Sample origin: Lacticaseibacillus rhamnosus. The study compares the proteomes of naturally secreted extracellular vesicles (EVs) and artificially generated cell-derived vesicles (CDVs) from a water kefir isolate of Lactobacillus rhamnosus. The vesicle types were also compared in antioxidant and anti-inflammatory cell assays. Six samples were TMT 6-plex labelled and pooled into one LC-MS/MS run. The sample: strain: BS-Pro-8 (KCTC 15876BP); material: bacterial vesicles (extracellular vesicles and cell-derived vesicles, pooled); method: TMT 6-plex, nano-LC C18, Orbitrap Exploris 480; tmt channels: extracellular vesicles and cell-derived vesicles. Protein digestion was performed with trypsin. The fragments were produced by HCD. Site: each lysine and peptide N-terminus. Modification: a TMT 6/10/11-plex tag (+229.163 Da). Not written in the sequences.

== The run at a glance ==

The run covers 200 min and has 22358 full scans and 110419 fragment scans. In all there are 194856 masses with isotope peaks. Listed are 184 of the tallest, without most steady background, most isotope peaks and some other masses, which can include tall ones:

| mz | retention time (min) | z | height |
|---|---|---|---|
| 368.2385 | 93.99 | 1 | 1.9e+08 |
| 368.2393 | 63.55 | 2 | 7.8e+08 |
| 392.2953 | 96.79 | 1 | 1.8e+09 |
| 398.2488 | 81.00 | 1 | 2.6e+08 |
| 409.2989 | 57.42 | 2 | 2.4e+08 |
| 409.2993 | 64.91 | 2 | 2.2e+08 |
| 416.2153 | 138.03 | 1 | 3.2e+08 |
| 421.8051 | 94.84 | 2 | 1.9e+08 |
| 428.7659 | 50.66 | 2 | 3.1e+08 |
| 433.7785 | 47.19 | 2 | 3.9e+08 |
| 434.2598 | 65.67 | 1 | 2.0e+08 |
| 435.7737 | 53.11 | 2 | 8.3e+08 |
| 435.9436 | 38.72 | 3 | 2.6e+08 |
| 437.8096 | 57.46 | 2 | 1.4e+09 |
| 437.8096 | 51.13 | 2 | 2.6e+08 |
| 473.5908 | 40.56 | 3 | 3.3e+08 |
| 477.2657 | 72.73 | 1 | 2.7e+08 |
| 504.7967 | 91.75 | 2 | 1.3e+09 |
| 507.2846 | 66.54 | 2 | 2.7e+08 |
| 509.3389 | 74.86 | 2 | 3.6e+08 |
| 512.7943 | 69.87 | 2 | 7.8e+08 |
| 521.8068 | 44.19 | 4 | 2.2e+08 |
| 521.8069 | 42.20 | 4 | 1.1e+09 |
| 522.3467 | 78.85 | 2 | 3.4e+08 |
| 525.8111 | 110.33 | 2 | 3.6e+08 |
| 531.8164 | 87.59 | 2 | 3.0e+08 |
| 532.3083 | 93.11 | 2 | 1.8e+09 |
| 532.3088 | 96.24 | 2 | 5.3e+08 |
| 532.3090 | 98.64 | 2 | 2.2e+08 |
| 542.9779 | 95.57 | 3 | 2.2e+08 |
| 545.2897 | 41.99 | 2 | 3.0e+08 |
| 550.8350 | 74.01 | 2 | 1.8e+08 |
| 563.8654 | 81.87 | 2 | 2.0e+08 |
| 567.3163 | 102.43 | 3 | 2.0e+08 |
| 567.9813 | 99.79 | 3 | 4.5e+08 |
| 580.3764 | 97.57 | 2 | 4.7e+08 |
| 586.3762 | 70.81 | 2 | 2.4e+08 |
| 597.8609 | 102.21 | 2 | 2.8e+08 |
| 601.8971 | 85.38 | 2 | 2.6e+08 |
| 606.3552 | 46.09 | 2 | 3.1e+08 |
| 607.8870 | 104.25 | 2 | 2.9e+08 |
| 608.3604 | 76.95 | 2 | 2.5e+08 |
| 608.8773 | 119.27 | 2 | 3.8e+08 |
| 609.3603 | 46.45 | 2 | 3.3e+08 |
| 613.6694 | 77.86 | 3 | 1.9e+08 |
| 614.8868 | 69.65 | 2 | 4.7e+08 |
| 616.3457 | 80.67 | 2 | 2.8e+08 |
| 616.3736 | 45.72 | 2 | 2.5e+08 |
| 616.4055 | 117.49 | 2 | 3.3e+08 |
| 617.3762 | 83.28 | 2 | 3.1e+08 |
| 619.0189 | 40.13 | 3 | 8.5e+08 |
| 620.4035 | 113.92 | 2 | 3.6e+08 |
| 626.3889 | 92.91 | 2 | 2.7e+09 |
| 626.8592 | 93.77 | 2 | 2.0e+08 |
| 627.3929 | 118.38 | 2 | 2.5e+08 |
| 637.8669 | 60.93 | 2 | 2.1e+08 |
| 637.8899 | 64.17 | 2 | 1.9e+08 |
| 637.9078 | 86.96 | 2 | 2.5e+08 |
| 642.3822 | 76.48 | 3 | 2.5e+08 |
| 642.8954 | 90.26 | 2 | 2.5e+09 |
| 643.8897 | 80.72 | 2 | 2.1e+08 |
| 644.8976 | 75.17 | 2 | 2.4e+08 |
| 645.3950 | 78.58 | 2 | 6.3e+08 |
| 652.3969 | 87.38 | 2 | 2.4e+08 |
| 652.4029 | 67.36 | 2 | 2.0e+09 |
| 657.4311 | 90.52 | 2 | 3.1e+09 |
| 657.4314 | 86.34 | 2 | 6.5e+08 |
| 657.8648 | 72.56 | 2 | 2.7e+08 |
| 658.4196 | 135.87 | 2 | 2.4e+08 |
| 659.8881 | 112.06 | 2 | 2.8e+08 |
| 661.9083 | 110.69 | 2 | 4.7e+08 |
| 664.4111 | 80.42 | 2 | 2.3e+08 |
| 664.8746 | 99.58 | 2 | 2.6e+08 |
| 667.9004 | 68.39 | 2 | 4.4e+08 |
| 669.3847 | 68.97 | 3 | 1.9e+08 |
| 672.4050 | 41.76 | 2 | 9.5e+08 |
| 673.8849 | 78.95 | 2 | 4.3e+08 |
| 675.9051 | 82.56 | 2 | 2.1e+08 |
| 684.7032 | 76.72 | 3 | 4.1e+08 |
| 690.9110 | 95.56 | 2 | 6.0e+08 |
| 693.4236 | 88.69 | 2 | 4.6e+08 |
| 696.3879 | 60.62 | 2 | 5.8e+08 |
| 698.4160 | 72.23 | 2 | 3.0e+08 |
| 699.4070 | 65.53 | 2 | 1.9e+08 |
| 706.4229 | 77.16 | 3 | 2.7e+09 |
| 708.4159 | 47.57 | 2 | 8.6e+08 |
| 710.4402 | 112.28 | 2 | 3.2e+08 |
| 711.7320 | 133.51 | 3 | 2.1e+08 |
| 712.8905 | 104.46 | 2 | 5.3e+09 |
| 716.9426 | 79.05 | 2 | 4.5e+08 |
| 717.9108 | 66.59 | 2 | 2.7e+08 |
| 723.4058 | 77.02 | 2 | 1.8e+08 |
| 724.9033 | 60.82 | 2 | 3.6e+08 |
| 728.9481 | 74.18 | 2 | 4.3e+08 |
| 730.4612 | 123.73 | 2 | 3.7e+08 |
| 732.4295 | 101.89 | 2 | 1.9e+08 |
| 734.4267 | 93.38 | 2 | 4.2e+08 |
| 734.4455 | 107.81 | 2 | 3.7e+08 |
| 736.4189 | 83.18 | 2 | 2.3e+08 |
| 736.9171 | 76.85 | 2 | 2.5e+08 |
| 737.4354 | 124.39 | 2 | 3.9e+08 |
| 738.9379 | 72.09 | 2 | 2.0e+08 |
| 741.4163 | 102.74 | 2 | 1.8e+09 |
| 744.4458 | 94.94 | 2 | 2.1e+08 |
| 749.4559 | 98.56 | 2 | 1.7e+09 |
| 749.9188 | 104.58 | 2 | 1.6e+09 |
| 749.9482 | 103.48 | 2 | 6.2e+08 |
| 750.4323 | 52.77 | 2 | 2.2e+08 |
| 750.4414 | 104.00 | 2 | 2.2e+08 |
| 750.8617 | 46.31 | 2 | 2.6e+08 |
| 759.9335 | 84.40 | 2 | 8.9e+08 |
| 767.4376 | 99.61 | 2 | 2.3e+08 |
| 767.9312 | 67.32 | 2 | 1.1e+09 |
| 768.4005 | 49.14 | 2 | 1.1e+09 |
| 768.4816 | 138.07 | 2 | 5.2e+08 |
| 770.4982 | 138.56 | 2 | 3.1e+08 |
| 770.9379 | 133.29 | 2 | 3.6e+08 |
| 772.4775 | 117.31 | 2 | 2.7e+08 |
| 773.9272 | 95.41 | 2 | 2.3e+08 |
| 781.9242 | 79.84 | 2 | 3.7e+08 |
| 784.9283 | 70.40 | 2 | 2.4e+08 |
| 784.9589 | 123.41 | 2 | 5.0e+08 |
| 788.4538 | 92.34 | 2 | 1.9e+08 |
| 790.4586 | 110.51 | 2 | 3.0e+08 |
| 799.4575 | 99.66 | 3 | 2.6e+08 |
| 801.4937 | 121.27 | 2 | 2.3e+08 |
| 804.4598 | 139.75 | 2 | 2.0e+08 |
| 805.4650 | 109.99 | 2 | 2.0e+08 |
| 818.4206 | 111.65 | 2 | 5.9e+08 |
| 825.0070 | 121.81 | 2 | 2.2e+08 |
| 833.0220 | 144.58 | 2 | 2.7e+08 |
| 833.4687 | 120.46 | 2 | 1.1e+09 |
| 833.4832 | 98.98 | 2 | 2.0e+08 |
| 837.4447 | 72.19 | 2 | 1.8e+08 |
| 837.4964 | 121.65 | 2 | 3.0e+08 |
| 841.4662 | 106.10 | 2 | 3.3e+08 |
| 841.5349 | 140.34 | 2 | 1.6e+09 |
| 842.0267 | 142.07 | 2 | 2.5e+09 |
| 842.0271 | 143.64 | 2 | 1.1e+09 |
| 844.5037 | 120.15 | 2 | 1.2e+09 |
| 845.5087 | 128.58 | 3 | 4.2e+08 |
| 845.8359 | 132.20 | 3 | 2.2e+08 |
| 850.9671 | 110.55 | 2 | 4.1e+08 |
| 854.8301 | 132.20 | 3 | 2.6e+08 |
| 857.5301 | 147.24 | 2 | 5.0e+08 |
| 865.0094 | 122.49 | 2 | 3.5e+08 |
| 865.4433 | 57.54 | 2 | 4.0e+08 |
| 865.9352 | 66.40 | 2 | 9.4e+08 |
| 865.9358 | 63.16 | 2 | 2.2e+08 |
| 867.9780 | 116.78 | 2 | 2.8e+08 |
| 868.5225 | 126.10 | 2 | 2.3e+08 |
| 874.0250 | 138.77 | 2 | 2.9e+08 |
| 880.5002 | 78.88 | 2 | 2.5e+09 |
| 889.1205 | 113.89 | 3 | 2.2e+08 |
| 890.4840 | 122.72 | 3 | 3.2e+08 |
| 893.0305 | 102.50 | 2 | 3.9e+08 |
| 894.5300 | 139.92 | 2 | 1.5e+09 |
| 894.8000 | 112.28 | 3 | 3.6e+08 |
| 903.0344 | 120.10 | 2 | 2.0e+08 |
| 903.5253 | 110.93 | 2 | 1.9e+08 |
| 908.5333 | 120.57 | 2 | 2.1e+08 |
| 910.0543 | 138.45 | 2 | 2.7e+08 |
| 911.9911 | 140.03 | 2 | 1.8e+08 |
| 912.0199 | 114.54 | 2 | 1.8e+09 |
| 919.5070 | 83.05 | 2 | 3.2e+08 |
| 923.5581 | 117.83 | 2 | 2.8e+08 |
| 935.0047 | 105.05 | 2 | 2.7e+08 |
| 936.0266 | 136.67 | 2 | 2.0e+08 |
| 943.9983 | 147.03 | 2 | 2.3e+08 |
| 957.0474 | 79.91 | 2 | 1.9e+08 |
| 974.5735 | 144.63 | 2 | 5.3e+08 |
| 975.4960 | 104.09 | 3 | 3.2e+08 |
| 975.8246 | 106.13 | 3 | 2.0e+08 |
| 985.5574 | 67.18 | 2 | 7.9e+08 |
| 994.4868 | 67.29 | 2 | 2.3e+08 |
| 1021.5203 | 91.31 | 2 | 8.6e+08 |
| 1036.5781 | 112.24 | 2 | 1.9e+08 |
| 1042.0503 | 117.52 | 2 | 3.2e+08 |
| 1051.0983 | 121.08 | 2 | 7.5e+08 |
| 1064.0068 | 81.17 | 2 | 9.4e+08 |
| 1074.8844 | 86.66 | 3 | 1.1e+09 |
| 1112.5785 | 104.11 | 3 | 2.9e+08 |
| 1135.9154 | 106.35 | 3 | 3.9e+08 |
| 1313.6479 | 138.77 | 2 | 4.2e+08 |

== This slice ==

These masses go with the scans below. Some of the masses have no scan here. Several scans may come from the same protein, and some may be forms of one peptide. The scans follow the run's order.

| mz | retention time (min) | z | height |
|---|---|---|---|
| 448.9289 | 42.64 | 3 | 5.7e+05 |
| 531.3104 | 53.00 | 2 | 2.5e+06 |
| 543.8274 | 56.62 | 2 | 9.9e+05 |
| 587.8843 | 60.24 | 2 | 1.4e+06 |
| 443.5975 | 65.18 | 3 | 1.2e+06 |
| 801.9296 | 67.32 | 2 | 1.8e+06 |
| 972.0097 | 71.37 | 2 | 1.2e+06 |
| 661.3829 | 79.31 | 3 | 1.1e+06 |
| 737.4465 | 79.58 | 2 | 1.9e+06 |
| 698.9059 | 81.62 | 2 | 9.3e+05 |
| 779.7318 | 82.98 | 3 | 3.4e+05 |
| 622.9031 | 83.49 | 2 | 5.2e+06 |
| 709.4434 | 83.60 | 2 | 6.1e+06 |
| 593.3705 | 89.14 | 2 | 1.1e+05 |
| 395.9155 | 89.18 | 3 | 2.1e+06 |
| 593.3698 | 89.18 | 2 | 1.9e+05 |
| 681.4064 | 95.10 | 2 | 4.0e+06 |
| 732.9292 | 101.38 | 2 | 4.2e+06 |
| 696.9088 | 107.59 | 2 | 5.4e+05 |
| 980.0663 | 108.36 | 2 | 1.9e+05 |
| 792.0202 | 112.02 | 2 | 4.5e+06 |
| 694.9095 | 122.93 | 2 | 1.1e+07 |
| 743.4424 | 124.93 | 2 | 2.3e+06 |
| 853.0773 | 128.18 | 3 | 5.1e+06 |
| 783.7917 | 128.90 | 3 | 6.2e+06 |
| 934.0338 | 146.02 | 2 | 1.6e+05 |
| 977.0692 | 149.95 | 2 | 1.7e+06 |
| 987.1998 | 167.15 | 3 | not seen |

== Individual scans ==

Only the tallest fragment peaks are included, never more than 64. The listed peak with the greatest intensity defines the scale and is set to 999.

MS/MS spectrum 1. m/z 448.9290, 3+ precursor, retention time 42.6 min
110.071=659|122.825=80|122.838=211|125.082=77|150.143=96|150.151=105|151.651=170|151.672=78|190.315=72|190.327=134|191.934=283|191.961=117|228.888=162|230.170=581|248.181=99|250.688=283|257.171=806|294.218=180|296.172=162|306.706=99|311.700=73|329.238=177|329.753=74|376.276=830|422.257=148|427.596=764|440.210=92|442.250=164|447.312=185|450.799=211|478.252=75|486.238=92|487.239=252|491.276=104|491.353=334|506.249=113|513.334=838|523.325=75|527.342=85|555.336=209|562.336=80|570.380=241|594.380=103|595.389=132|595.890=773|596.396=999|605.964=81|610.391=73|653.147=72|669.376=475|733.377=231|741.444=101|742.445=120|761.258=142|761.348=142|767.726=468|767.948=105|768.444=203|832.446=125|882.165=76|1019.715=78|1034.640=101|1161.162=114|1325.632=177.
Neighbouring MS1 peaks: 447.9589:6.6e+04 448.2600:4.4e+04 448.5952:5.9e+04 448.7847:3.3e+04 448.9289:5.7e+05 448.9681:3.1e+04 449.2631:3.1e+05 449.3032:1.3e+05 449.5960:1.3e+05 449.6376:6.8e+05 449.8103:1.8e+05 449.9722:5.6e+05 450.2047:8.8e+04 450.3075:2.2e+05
Peptide: M(ox)EINVHK (0.95)
Marked peaks:
mz,ion
110.071,imm. H
230.170,cleaved tag
257.171,y(2)++
306.706,y(3)++
376.276,y(1)
427.596,precursor-CH4SO+++
442.250,b(2)-CH4SO
478.252,a(2)
506.249,b(2)
513.334,y(2)
555.336,b(3)-CH4SO
669.376,b(4)-CH4SO
733.377,b(4)
768.444,b(5)-CH4SO
832.446,b(5)

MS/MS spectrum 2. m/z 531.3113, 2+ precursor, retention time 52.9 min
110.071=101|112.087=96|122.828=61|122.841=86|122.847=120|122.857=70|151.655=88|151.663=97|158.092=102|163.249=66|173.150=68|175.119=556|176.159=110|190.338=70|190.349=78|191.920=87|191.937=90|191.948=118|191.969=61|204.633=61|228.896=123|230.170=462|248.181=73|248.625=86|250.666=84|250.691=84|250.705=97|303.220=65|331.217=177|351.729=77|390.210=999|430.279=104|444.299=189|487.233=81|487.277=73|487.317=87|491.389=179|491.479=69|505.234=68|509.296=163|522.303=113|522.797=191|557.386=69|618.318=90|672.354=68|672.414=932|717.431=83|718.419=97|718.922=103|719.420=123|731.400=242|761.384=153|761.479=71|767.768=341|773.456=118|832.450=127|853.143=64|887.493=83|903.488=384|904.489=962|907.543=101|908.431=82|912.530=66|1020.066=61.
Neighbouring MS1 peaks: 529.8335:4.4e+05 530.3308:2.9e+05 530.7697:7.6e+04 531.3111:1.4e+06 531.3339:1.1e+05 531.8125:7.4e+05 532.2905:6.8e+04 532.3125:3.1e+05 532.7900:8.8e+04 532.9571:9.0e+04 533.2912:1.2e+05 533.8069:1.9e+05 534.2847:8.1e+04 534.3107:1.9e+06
Peptide: TLIDTNR (0.99)
Marked peaks:
mz,ion
112.087,imm. R-NH3
158.092,y(1)-NH3
175.119,y(1)
230.170,cleaved tag
303.220,a(1)
331.217,b(1)
390.210,y(3)
444.299,b(2)
487.233,y(4)-H2O
505.234,y(4)
522.303,precursor-H2O++
522.797,precursor-NH3++
557.386,b(3)
618.318,y(5)
672.414,b(4)
731.400,y(6)
773.456,b(5)
887.493,b(6)

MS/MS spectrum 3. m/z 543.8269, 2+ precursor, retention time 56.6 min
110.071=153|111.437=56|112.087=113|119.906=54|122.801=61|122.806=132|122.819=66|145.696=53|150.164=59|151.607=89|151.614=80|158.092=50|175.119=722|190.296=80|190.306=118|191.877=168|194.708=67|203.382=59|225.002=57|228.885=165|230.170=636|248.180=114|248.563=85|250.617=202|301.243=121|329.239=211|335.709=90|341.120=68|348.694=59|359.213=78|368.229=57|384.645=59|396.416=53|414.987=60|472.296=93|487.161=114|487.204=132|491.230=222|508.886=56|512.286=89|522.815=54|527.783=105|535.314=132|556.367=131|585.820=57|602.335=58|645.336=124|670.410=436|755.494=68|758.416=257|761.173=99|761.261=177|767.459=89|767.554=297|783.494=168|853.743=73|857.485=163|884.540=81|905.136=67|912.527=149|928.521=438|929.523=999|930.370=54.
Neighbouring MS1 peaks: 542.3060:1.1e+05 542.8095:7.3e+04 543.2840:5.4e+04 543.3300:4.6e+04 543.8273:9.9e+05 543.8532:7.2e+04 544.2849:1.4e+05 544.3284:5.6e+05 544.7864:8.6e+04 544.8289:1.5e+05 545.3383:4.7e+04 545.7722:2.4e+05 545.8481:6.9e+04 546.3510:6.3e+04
Peptide: VINNIER (0.90)
Marked peaks:
mz,ion
112.087,imm. R-NH3
158.092,y(1)-NH3
175.119,y(1)
230.170,cleaved tag
301.243,a(1)
329.239,b(1)
535.314,precursor-NH3++
556.367,b(3)
645.336,y(5)
670.410,b(4)
755.494,a(5)
758.416,y(6)
783.494,b(5)

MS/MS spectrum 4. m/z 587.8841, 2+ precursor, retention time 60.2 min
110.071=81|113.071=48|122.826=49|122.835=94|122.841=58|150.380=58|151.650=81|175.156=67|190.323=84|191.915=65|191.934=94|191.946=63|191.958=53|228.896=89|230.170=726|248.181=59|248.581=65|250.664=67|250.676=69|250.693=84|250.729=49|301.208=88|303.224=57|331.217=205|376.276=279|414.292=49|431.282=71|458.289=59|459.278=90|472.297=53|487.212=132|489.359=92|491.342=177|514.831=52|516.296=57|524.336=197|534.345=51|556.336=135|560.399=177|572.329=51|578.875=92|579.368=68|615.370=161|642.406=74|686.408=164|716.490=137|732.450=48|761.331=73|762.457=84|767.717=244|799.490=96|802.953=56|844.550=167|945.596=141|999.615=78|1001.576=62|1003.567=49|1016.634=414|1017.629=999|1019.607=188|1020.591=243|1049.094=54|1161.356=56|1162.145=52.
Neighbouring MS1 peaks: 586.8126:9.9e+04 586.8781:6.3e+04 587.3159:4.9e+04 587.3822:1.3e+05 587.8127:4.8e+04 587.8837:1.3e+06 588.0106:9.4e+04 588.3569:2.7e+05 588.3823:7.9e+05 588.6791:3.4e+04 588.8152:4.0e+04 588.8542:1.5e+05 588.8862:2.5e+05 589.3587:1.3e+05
Peptide: TQGVALK (0.99)
Marked peaks:
mz,ion
230.170,cleaved tag
303.224,a(1)
331.217,b(1)
376.276,y(1)
431.282,a(2)
459.278,b(2)
489.359,y(2)
516.296,b(3)
560.399,y(3)
578.875,precursor-H2O++
579.368,precursor-NH3++
615.370,b(4)
686.408,b(5)
716.490,y(5)
799.490,b(6)
844.550,y(6)

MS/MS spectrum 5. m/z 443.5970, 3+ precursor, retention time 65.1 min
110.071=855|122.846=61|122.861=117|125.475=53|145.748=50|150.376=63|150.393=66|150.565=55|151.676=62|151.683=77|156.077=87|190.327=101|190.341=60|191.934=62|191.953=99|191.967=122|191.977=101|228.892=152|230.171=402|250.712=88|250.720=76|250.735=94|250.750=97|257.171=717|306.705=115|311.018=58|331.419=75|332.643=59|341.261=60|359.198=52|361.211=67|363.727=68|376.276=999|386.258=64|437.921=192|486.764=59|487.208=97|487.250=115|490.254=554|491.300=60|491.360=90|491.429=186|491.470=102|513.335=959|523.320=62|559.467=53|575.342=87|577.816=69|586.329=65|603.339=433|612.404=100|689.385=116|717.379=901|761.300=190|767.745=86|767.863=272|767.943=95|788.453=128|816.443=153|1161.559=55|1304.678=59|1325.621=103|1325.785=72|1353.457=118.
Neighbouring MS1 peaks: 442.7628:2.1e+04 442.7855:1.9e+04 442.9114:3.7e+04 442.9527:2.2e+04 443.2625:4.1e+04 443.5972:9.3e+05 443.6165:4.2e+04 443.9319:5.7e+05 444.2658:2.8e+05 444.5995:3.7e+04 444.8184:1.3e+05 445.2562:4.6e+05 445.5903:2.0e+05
Compared with scan 1, the neutral mass is about 16.00 Da lighter. Recurring here: that scan's y(1), y(2), y(2)++ and y(3)++. Moved by the same mass: that scan's b(2) to 490.254, b(4) to 717.379, b(5) to 816.443.
Peptide: MEINVHK (0.99)
Marked peaks:
mz,ion
110.071,imm. H
230.171,cleaved tag
257.171,y(2)++
306.705,y(3)++
361.211,b(1)
363.727,y(4)++
376.276,y(1)
437.921,precursor-NH3+++
490.254,b(2)
513.335,y(2)
575.342,a(3)
603.339,b(3)
612.404,y(3)
689.385,a(4)
717.379,b(4)
788.453,a(5)
816.443,b(5)

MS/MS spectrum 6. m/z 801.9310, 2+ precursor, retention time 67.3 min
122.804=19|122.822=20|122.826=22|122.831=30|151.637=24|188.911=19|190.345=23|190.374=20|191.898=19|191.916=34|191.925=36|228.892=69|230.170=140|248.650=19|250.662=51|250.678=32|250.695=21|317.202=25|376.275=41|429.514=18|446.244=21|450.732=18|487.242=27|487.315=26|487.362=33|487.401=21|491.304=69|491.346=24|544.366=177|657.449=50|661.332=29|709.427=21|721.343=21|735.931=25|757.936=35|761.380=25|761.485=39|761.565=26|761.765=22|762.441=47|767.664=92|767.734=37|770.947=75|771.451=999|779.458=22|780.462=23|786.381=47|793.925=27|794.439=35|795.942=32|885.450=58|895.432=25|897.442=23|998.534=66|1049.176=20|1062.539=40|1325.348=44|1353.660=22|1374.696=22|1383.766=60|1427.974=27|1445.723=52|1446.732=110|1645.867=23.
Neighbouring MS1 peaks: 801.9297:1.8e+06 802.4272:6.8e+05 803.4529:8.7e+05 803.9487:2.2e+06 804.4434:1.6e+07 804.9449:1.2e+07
Peptide: SESQYAGFQK (0.90)
Marked peaks:
mz,ion
230.170,cleaved tag
317.202,b(1)
376.275,y(1)
446.244,b(2)
661.332,b(4)
779.458,y(5)
895.432,b(6)

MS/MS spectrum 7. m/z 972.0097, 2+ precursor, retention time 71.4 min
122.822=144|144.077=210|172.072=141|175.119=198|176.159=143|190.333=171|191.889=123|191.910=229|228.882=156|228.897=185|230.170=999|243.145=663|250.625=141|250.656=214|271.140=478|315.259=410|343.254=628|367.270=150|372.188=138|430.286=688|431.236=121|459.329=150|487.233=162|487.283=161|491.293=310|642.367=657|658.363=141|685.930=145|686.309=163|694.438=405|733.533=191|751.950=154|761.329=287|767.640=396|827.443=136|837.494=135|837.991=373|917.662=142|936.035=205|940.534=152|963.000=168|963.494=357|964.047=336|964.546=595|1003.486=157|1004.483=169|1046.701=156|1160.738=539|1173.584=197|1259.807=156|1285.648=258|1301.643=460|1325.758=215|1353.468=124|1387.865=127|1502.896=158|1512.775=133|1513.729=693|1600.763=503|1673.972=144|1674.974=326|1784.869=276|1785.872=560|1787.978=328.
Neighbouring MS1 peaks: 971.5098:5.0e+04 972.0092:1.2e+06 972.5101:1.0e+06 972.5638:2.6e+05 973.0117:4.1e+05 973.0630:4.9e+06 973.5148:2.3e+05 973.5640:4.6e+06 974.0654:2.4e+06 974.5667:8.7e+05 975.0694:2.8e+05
Peptide: ISPDQGLSEEQVQQR (0.99)
Marked peaks:
mz,ion
175.119,y(1)
230.170,cleaved tag
315.259,a(1)
343.254,b(1)
430.286,b(2)
431.236,y(3)
642.367,b(4)
658.363,y(5)
827.443,b(6)
940.534,b(7)
963.000,precursor-H2O++
963.494,precursor-NH3++
1003.486,y(8)
1004.483,y(8) isotope
1173.584,y(10)
1285.648,b(10)
1301.643,y(11)
1512.775,b(12)
1513.729,y(13)
1600.763,y(14)

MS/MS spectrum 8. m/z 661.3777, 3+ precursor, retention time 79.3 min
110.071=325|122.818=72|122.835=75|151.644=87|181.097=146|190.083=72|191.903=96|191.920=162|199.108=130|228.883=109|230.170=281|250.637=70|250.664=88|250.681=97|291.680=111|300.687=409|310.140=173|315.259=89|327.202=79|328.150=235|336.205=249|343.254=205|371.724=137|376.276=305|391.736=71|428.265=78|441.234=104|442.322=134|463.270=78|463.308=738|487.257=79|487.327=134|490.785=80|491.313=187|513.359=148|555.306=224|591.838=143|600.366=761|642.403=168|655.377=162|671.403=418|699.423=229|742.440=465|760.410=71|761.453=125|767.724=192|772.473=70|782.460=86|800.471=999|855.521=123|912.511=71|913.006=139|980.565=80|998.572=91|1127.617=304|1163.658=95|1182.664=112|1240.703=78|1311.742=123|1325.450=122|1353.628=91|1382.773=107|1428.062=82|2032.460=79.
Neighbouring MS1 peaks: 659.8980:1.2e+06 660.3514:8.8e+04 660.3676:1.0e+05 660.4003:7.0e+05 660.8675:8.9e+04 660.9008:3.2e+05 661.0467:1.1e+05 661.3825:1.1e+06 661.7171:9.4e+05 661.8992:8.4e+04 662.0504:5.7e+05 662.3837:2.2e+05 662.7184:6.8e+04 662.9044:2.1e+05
Peptide: IVAEGTPTELAAHSK (0.90)
Marked peaks:
mz,ion
110.071,imm. H
181.097,int TP-H2O
199.108,int TP
230.170,cleaved tag
291.680,y(3)-H2O++
300.687,y(3)++
310.140,int PTE-H2O
315.259,a(1)
327.202,y(4)-H2O++
328.150,int PTE
336.205,y(4)++
343.254,b(1)
371.724,y(5)++
376.276,y(1)
428.265,y(6)++
441.234,int PTEL
442.322,b(2)
463.308,y(2)
513.359,b(3)
591.838,y(9)++
600.366,y(3)
642.403,b(4)
655.377,precursor-H2O+++
671.403,y(4)
699.423,b(5)
742.440,y(5)
772.473,a(6)
782.460,b(6)-H2O
800.471,b(6)
855.521,y(6)
980.565,b(8)-H2O
998.572,b(8)
1127.617,b(9)
1182.664,y(9)
1240.703,b(10)
1311.742,b(11)
1382.773,b(12)

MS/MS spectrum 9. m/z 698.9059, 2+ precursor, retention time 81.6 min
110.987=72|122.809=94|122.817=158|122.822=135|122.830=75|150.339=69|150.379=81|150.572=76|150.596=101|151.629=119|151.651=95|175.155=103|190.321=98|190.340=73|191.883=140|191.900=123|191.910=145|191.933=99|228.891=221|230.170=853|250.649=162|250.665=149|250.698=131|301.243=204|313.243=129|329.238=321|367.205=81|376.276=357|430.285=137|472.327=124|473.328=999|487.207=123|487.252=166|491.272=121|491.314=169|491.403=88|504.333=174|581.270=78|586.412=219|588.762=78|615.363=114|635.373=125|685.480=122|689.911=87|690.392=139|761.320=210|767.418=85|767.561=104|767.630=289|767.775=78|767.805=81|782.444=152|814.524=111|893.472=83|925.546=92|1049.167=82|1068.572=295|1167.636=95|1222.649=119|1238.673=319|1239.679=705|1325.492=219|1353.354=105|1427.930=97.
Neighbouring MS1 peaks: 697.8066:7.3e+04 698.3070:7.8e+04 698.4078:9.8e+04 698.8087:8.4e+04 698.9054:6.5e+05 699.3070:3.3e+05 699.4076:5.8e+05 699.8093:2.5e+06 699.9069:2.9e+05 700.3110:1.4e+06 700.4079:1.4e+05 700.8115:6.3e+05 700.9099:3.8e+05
Peptide: VTGQFMQK (0.99)
Marked peaks:
mz,ion
230.170,cleaved tag
301.243,a(1)
329.238,b(1)
376.276,y(1)
430.285,b(2)
504.333,y(2)
615.363,b(4)
635.373,y(3)
690.392,precursor-NH3++
782.444,y(4)
893.472,b(6)
1068.572,y(7)

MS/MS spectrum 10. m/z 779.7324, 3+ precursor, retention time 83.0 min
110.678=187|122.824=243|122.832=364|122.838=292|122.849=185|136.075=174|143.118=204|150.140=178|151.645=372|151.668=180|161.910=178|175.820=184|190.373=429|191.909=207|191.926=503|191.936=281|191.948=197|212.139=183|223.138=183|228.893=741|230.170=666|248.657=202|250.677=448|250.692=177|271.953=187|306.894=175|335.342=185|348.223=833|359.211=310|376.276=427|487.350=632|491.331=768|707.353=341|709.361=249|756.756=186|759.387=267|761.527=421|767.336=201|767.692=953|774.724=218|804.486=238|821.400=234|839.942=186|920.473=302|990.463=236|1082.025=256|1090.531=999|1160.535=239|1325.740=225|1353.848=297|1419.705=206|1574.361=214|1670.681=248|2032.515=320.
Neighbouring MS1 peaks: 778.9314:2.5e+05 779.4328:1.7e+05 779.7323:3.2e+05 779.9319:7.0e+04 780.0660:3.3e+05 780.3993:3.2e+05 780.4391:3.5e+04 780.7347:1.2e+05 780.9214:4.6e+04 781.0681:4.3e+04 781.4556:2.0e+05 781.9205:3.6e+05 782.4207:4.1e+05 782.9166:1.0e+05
Peptide: EYANNVYEVSEDYRK (0.75) or another sequence or form (0.25)
Marked peaks:
mz,ion
136.075,imm. Y
230.170,cleaved tag
348.223,y(3)++
359.211,b(1)
376.276,y(1)
707.353,b(4)
709.361,y(9)++
821.400,b(5)
920.473,b(6)

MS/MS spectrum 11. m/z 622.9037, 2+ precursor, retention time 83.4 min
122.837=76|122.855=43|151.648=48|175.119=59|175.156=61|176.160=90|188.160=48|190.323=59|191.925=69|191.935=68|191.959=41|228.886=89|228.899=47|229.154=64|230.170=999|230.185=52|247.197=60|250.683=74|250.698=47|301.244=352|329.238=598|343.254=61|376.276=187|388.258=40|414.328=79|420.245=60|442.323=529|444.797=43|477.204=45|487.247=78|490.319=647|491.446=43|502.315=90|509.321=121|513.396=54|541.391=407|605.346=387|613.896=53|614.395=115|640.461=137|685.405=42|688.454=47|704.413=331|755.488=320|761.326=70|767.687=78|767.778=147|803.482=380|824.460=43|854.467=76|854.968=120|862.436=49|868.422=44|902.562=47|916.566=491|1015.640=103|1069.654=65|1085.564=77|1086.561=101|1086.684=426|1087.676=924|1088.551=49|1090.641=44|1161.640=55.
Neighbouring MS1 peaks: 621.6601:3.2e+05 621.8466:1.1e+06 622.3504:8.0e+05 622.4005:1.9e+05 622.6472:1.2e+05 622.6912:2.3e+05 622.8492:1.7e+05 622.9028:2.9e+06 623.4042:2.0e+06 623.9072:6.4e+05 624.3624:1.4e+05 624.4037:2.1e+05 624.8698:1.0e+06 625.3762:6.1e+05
Peptide: VIVVDGGK (0.99)
Marked peaks:
mz,ion
230.170,cleaved tag
301.244,a(1)
329.238,b(1)
376.276,y(1)
414.328,a(2)
442.323,b(2)
490.319,y(3)
513.396,a(3)
541.391,b(3)
605.346,y(4)
613.896,precursor-H2O++
614.395,precursor-NH3++
640.461,b(4)
704.413,y(5)
755.488,b(5)
803.482,y(6)
916.566,y(7)

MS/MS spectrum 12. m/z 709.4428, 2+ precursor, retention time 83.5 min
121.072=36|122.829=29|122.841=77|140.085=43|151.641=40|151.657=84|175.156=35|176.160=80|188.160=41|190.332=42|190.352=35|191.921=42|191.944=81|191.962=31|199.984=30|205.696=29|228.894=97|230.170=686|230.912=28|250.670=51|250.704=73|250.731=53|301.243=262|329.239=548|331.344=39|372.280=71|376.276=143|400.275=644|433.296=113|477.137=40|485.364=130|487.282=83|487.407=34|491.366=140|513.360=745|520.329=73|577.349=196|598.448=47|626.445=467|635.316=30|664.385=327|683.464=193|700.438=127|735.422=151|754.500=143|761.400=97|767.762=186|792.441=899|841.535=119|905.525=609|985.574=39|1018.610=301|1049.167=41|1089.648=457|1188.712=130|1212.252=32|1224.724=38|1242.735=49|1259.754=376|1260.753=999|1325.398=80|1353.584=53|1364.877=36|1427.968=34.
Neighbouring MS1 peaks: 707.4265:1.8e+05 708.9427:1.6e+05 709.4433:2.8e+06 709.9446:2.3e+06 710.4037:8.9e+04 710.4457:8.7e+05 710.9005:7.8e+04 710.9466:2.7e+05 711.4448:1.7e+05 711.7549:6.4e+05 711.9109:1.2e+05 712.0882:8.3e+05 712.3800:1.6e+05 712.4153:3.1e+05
Peptide: VAIIGASGSGK (0.99)
Marked peaks:
mz,ion
230.170,cleaved tag
301.243,a(1)
329.239,b(1)
372.280,a(2)
376.276,y(1)
400.275,b(2)
433.296,y(2)
485.364,a(3)
513.360,b(3)
520.329,y(3)
577.349,y(4)
598.448,a(4)
626.445,b(4)
664.385,y(5)
683.464,b(5)
700.438,precursor-H2O++
735.422,y(6)
754.500,b(6)
792.441,y(7)
841.535,b(7)
905.525,y(8)
1018.610,y(9)
1089.648,y(10)

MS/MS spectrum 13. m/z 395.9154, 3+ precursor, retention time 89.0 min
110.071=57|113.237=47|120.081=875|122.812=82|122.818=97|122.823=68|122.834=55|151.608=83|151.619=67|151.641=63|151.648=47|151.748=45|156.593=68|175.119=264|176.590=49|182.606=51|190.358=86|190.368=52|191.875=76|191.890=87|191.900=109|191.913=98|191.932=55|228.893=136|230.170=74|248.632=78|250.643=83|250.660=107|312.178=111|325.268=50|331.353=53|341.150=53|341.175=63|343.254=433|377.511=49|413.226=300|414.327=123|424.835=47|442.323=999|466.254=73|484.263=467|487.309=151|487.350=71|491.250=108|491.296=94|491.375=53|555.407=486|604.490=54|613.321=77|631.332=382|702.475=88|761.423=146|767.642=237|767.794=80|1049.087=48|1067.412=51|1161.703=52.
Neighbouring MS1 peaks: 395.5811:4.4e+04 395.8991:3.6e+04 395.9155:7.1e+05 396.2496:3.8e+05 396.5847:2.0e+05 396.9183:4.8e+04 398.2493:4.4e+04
Peptide: LVIFATHR (0.98)
Marked peaks:
mz,ion
110.071,imm. H
120.081,imm. F
156.593,y(2)++
175.119,y(1)
230.170,cleaved tag
312.178,y(2)
343.254,b(1)
413.226,y(3)
414.327,a(2)
442.323,b(2)
466.254,y(4)-H2O
484.263,y(4)
555.407,b(3)
613.321,y(5)-H2O
631.332,y(5)
702.475,b(4)

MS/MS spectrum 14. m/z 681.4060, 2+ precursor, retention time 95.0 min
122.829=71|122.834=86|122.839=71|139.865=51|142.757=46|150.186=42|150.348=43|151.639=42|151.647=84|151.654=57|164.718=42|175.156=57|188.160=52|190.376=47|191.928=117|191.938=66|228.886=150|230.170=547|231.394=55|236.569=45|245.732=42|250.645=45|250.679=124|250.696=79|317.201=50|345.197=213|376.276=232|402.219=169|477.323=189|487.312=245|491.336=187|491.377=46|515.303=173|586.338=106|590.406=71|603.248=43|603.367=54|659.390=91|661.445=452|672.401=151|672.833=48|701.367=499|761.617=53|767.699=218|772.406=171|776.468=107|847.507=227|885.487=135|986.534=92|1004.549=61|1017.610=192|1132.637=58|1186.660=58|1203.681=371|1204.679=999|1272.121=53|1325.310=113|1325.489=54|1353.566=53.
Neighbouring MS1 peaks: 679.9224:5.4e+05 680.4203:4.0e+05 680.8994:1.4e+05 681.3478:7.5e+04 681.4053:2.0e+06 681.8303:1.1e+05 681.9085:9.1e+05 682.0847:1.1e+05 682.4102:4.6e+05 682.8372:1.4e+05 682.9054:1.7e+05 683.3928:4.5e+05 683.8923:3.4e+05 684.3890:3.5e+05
Peptide: DGIADALTK (0.99)
Marked peaks:
mz,ion
230.170,cleaved tag
317.201,a(1)
345.197,b(1)
376.276,y(1)
402.219,b(2)
477.323,y(2)
487.312,a(3)
515.303,b(3)
586.338,b(4)
590.406,y(3)
661.445,y(4)
672.401,precursor-H2O++
701.367,b(5)
772.406,b(6)
776.468,y(5)
847.507,y(6)
885.487,b(7)
986.534,b(8)
1017.610,y(8)

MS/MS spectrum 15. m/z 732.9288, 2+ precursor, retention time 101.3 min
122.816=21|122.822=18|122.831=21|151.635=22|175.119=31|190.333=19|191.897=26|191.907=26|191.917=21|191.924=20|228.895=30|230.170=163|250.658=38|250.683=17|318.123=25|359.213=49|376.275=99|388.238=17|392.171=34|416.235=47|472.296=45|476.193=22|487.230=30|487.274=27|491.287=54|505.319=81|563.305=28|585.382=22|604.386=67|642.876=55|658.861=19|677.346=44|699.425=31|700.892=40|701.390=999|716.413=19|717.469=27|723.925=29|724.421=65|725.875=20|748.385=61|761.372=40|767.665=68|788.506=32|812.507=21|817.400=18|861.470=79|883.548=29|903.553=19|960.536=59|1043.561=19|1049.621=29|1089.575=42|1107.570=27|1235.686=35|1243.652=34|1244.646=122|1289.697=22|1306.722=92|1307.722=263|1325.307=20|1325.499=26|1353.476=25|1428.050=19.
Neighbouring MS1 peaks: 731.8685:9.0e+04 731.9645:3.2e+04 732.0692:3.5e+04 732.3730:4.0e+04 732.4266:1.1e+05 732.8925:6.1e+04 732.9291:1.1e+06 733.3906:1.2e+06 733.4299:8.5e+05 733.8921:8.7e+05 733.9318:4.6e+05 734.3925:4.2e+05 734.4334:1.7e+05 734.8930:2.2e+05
Peptide: GEFNALVEK (0.99)
Marked peaks:
mz,ion
230.170,cleaved tag
376.275,y(1)
388.238,a(2)
416.235,b(2)
505.319,y(2)
563.305,b(3)
604.386,y(3)
677.346,b(4)
717.469,y(4)
723.925,precursor-H2O++
724.421,precursor-NH3++
748.385,b(5)
788.506,y(5)
861.470,b(6)
960.536,b(7)
1049.621,y(7)
1089.575,b(8)

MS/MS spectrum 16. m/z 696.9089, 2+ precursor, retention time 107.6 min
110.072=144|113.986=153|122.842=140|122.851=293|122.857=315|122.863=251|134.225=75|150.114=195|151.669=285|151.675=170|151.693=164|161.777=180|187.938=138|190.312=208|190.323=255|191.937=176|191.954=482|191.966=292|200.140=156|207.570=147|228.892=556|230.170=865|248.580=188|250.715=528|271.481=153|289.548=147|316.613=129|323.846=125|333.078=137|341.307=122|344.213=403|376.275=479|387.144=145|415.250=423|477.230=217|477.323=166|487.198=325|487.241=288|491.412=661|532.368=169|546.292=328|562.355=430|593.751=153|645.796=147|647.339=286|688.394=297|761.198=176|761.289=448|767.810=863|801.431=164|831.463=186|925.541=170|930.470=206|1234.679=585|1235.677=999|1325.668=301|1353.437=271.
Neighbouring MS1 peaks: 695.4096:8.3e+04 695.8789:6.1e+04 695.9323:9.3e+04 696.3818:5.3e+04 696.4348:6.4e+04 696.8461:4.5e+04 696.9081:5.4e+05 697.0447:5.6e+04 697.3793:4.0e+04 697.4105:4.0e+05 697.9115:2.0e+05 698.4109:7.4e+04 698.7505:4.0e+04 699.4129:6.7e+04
Peptide: NAMTAIWK (0.80) or another sequence or form (0.20)
Marked peaks:
mz,ion
230.170,cleaved tag
344.213,b(1)
376.275,y(1)
415.250,b(2)
546.292,b(3)
562.355,y(2)
647.339,b(4)
688.394,precursor-NH3++
831.463,b(6)

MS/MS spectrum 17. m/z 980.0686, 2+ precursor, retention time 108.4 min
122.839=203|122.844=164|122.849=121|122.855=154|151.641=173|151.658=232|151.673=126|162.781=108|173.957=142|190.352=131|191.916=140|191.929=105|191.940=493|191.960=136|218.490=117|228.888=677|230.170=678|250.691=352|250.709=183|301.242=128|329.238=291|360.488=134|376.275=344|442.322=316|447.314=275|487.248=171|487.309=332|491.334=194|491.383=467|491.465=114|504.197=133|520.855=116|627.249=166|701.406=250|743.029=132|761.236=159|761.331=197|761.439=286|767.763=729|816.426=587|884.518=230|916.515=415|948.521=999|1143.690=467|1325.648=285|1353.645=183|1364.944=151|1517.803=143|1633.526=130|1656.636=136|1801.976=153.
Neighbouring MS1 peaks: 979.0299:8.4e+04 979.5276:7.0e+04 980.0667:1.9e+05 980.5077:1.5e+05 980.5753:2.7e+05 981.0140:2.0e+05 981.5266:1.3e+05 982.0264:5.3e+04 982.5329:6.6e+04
Peptide: VISGDDPTTVANIAK (0.70) or another sequence or form (0.30)
Marked peaks:
mz,ion
230.170,cleaved tag
301.242,a(1)
329.238,b(1)
376.275,y(1)
442.322,b(2)
447.314,y(2)
701.406,b(5)
816.426,b(6)
1143.690,y(9)
1517.803,y(13)

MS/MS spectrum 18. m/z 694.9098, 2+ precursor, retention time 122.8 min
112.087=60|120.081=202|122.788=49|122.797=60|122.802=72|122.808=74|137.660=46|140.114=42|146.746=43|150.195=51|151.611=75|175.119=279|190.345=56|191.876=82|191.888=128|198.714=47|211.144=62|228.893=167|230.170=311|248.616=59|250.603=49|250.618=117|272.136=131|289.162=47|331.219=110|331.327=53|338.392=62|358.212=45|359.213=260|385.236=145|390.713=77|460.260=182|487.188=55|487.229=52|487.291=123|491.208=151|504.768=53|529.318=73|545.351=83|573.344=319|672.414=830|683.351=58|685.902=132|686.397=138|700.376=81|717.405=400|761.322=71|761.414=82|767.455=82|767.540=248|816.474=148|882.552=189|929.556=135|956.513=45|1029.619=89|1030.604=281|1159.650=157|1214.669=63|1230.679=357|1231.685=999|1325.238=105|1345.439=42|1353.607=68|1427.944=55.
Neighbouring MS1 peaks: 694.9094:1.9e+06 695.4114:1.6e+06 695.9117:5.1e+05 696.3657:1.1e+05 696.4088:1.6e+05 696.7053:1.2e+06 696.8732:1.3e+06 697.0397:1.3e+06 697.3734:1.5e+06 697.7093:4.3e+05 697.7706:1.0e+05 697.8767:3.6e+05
Peptide: ETLVPLFANR (0.99)
Marked peaks:
mz,ion
112.087,imm. R-NH3
120.081,imm. F
175.119,y(1)
211.144,int PL
230.170,cleaved tag
272.136,y(2)-NH3
289.162,y(2)
331.219,a(1)
358.212,int PLF
359.213,b(1)
460.260,b(2)
545.351,a(3)
573.344,b(3)
672.414,b(4)
685.902,precursor-H2O++
686.397,precursor-NH3++
700.376,y(6)-NH3
717.405,y(6)
816.474,y(7)
882.552,b(6)
929.556,y(8)
1029.619,b(7)
1030.604,y(9)

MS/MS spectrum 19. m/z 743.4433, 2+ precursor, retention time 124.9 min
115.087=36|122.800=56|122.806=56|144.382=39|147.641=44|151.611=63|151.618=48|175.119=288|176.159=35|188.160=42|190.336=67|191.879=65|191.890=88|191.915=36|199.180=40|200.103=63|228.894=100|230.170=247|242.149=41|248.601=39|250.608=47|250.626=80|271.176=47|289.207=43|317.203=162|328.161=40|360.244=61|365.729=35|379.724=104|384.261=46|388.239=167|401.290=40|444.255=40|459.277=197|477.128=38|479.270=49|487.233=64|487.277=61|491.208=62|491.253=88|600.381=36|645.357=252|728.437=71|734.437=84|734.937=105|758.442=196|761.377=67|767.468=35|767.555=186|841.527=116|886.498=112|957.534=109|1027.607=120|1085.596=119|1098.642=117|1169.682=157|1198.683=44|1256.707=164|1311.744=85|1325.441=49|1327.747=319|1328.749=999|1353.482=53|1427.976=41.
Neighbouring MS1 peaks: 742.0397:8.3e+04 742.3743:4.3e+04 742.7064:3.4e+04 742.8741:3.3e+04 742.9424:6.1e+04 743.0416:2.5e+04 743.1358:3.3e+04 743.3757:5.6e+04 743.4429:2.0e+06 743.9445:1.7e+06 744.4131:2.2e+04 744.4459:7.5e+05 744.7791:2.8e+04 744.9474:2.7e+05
Peptide: SAAWLQAQLLR (0.99)
Marked peaks:
mz,ion
175.119,y(1)
200.103,int QA
230.170,cleaved tag
242.149,int LQ
271.176,y(2)-NH3
289.207,a(1)
317.203,b(1)
328.161,int QAQ
360.244,a(2)
384.261,y(3)-NH3
388.239,b(2)
401.290,y(3)
459.277,b(3)
600.381,y(5)
645.357,b(4)
728.437,y(6)
734.437,precursor-H2O++
734.937,precursor-H2O++ isotope
758.442,b(5)
841.527,y(7)
886.498,b(6)
957.534,b(7)
1027.607,y(8)
1085.596,b(8)
1098.642,y(9)
1169.682,y(10)
1198.683,b(9)

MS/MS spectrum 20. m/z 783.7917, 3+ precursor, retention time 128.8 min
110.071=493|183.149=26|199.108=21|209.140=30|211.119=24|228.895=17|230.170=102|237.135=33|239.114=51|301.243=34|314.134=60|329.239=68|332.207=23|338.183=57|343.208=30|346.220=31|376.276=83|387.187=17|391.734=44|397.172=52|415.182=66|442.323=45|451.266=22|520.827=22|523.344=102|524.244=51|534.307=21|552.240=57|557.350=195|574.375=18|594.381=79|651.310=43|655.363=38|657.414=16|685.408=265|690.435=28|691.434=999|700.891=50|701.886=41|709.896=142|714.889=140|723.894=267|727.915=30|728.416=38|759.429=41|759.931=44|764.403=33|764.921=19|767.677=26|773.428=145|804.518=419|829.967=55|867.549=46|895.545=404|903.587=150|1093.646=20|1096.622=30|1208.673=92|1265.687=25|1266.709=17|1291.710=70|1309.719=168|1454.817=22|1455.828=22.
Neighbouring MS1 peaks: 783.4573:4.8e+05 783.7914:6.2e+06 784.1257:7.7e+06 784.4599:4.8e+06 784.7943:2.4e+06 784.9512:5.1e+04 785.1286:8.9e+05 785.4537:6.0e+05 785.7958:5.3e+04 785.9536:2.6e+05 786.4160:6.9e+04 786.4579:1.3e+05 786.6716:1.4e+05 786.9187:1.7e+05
Peptide: VIDQPLPTDTHVLPAFK (0.99)
Marked peaks:
mz,ion
110.071,imm. H
199.108,int PT
209.140,int HV-CO
211.119,int TH-CO
230.170,cleaved tag
237.135,int HV
239.114,int TH
301.243,a(1)
314.134,int PTD
329.239,b(1)
338.183,int THV
346.220,y(4)++
376.276,y(1)
415.182,int PTDT
442.323,b(2)
451.266,int THVL
520.827,y(7)++
523.344,y(2)
552.240,int PTDTH
557.350,b(3)
594.381,y(3)
651.310,int PTDTHV
657.414,a(4)
685.408,b(4)
691.434,y(4)
714.889,b(11)-H2O++
723.894,b(11)++
727.915,y(11)++
728.416,y(11)++ isotope
764.921,b(12)-NH3++
773.428,b(12)++
804.518,y(5)
829.967,b(13)++
867.549,a(6)
895.545,b(6)
903.587,y(6)
1093.646,b(8)
1208.673,b(9)
1291.710,b(10)-H2O
1309.719,b(10)
1454.817,y(11)
1455.828,y(11) isotope

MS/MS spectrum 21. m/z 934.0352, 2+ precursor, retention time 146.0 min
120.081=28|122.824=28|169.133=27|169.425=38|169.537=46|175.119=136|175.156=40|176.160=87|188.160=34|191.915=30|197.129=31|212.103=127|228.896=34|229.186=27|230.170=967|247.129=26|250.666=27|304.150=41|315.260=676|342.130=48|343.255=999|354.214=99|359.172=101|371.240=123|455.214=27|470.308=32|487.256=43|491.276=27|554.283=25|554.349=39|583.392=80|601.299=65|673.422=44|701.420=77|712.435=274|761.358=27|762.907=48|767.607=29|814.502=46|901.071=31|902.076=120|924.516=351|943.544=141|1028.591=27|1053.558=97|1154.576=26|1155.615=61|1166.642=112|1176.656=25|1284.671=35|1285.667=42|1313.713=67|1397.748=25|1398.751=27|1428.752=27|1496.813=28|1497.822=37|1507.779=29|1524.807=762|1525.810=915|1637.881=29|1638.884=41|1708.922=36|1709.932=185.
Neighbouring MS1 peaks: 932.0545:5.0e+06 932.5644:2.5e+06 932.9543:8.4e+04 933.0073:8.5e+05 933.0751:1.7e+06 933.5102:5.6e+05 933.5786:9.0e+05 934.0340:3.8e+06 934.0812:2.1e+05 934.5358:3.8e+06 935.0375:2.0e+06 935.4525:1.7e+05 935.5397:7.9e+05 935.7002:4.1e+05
Peptide: IPNFLEPDEIVPVR (0.99)
Marked peaks:
mz,ion
120.081,imm. F
169.133,int VP-CO
175.119,y(1)
197.129,int VP
212.103,int PN
230.170,cleaved tag
315.260,a(1)
342.130,int EPD
343.255,b(1)
354.214,y(3)-NH3
359.172,int PNF
371.240,y(3)
455.214,int LEPD
470.308,y(4)
487.256,int FLEP
554.283,int PDEIV
554.349,b(3)
583.392,y(5)
601.299,int PNFLE
673.422,a(4)
701.420,b(4)
712.435,y(6)
762.907,y(13)++
814.502,b(5)
924.516,y(8)
943.544,b(6)
1053.558,y(9)
1155.615,b(8)
1166.642,y(10)
1284.671,b(9)
1285.667,b(9) isotope
1313.713,y(11)
1397.748,b(10)
1398.751,b(10) isotope
1496.813,b(11)
1497.822,b(11) isotope
1507.779,y(13)-NH3
1524.807,y(13)
1525.810,y(13) isotope

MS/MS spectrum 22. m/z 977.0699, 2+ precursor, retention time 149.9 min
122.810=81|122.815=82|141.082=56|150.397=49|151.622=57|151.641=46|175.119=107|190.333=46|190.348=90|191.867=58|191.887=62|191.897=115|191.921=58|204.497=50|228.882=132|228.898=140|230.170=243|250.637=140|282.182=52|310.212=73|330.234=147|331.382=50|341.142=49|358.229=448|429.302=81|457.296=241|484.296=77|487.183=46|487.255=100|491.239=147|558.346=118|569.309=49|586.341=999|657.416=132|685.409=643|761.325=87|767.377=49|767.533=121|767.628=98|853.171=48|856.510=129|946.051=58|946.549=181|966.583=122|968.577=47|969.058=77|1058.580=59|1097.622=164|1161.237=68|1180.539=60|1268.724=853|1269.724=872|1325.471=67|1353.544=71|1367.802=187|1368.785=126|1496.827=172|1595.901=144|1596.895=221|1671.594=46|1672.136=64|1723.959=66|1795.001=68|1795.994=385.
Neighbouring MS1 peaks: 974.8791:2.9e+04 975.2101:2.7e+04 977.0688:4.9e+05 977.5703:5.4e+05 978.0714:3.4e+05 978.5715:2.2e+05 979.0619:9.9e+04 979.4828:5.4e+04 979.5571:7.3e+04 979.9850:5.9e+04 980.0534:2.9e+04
Peptide: QVEVPLAMPVIMAGIR (0.99)
Marked peaks:
mz,ion
175.119,y(1)
230.170,cleaved tag
282.182,int PLA
310.212,int VPL
330.234,a(1)
358.229,b(1)
429.302,a(2)
457.296,b(2)
558.346,a(3)
569.309,b(3)-NH3
586.341,b(3)
657.416,a(4)
685.409,b(4)
856.510,y(8)
966.583,b(7)
1058.580,y(10)
1097.622,b(8)
1268.724,y(12)
1269.724,y(12) isotope
1367.802,y(13)
1496.827,y(14)
1595.901,y(15)
1596.895,y(15) isotope

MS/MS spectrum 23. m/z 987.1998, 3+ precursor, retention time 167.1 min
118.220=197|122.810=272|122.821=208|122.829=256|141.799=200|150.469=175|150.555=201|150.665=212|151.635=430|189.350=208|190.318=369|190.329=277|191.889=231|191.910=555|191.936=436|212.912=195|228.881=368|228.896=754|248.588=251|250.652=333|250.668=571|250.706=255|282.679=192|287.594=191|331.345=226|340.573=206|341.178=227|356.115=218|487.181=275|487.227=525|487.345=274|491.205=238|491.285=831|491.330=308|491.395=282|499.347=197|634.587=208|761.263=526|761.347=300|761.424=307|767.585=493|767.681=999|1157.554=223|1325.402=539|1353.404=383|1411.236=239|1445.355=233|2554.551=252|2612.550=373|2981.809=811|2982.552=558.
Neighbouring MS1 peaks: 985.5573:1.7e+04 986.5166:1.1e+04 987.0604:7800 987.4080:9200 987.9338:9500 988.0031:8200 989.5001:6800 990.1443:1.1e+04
Peptide: no reliable match

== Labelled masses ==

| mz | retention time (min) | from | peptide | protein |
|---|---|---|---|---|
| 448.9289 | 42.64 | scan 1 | M(ox)EINVHK | Uncharacterized protein (A0AAP8IY75) |
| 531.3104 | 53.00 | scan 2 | TLIDTNR | cydD |
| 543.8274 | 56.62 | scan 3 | VINNIER | Cation-translocating P-type ATPase (A0A7X2J884) |
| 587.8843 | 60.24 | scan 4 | TQGVALK | Cation-translocating P-type ATPase (A0A7X2J884) |
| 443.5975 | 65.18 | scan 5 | MEINVHK | Uncharacterized protein (A0AAP8IY75) |
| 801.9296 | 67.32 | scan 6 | SESQYAGFQK | cydD |
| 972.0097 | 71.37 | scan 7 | ISPDQGLSEEQVQQR | Cation-translocating P-type ATPase (A0A7X2J884) |
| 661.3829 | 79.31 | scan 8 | IVAEGTPTELAAHSK | cydD |
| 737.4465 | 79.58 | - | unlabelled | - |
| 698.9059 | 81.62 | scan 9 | VTGQFMQK | Cation-translocating P-type ATPase (A0A7X2J884) |
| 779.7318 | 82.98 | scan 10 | EYANNVYEVSEDYRK (uncertain) | cydD, if the peptide is right |
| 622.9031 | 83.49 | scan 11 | VIVVDGGK | cydD |
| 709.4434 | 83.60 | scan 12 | VAIIGASGSGK | cydD |
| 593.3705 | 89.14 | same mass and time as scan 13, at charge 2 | LVIFATHR | cydD |
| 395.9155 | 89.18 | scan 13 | LVIFATHR | cydD |
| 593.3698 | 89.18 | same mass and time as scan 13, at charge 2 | LVIFATHR | cydD |
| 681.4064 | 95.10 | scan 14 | DGIADALTK | Uncharacterized protein (A0AAP8IY75) |
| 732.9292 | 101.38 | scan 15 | GEFNALVEK | cydD |
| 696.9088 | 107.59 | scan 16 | NAMTAIWK (uncertain) | cydD, if the peptide is right |
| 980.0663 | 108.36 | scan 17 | VISGDDPTTVANIAK (uncertain) | Cation-translocating P-type ATPase (A0A7X2J884), if the peptide is right |
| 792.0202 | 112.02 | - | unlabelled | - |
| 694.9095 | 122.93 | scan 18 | ETLVPLFANR | cydD |
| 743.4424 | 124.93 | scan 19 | SAAWLQAQLLR | cydD |
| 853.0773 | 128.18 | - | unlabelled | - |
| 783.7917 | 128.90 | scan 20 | VIDQPLPTDTHVLPAFK | cydD |
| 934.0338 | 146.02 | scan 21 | IPNFLEPDEIVPVR | Uncharacterized protein (A0AAP8IY75) |
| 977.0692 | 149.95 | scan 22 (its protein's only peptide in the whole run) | QVEVPLAMPVIMAGIR | ABC transporter permease (A0A0D6UAD6) (rests on one peptide) |
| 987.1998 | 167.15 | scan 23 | unlabelled | - |

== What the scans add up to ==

- Scans 1, 5, 14 and 21: 3 peptides of Uncharacterized protein (CYJ91_11200, A0AAP8IY75). These scans cover residues 1-7, 32-40 and 86-99 of its 216 residues.
- Scans 2, 6, 8, 11, 12, 13, 15, 18, 19 and 20: 10 peptides of Thiol reductant ABC exporter subunit CydD (cydD, A0AAP8LVS6). These scans cover residues 85-95, 182-191, 310-326, 363-373, 484-490, 512-529, 539-561 and 572-580 of its 580 residues. Scans 10 and 16 may belong here too.
- Scans 3, 4, 7 and 9: 4 peptides of Cation-translocating P-type ATPase (BWR10_03415, A0A7X2J884). These scans cover residues 6-20, 454-460, 587-593 and 650-657 of its 782 residues. Scan 17 may belong here too.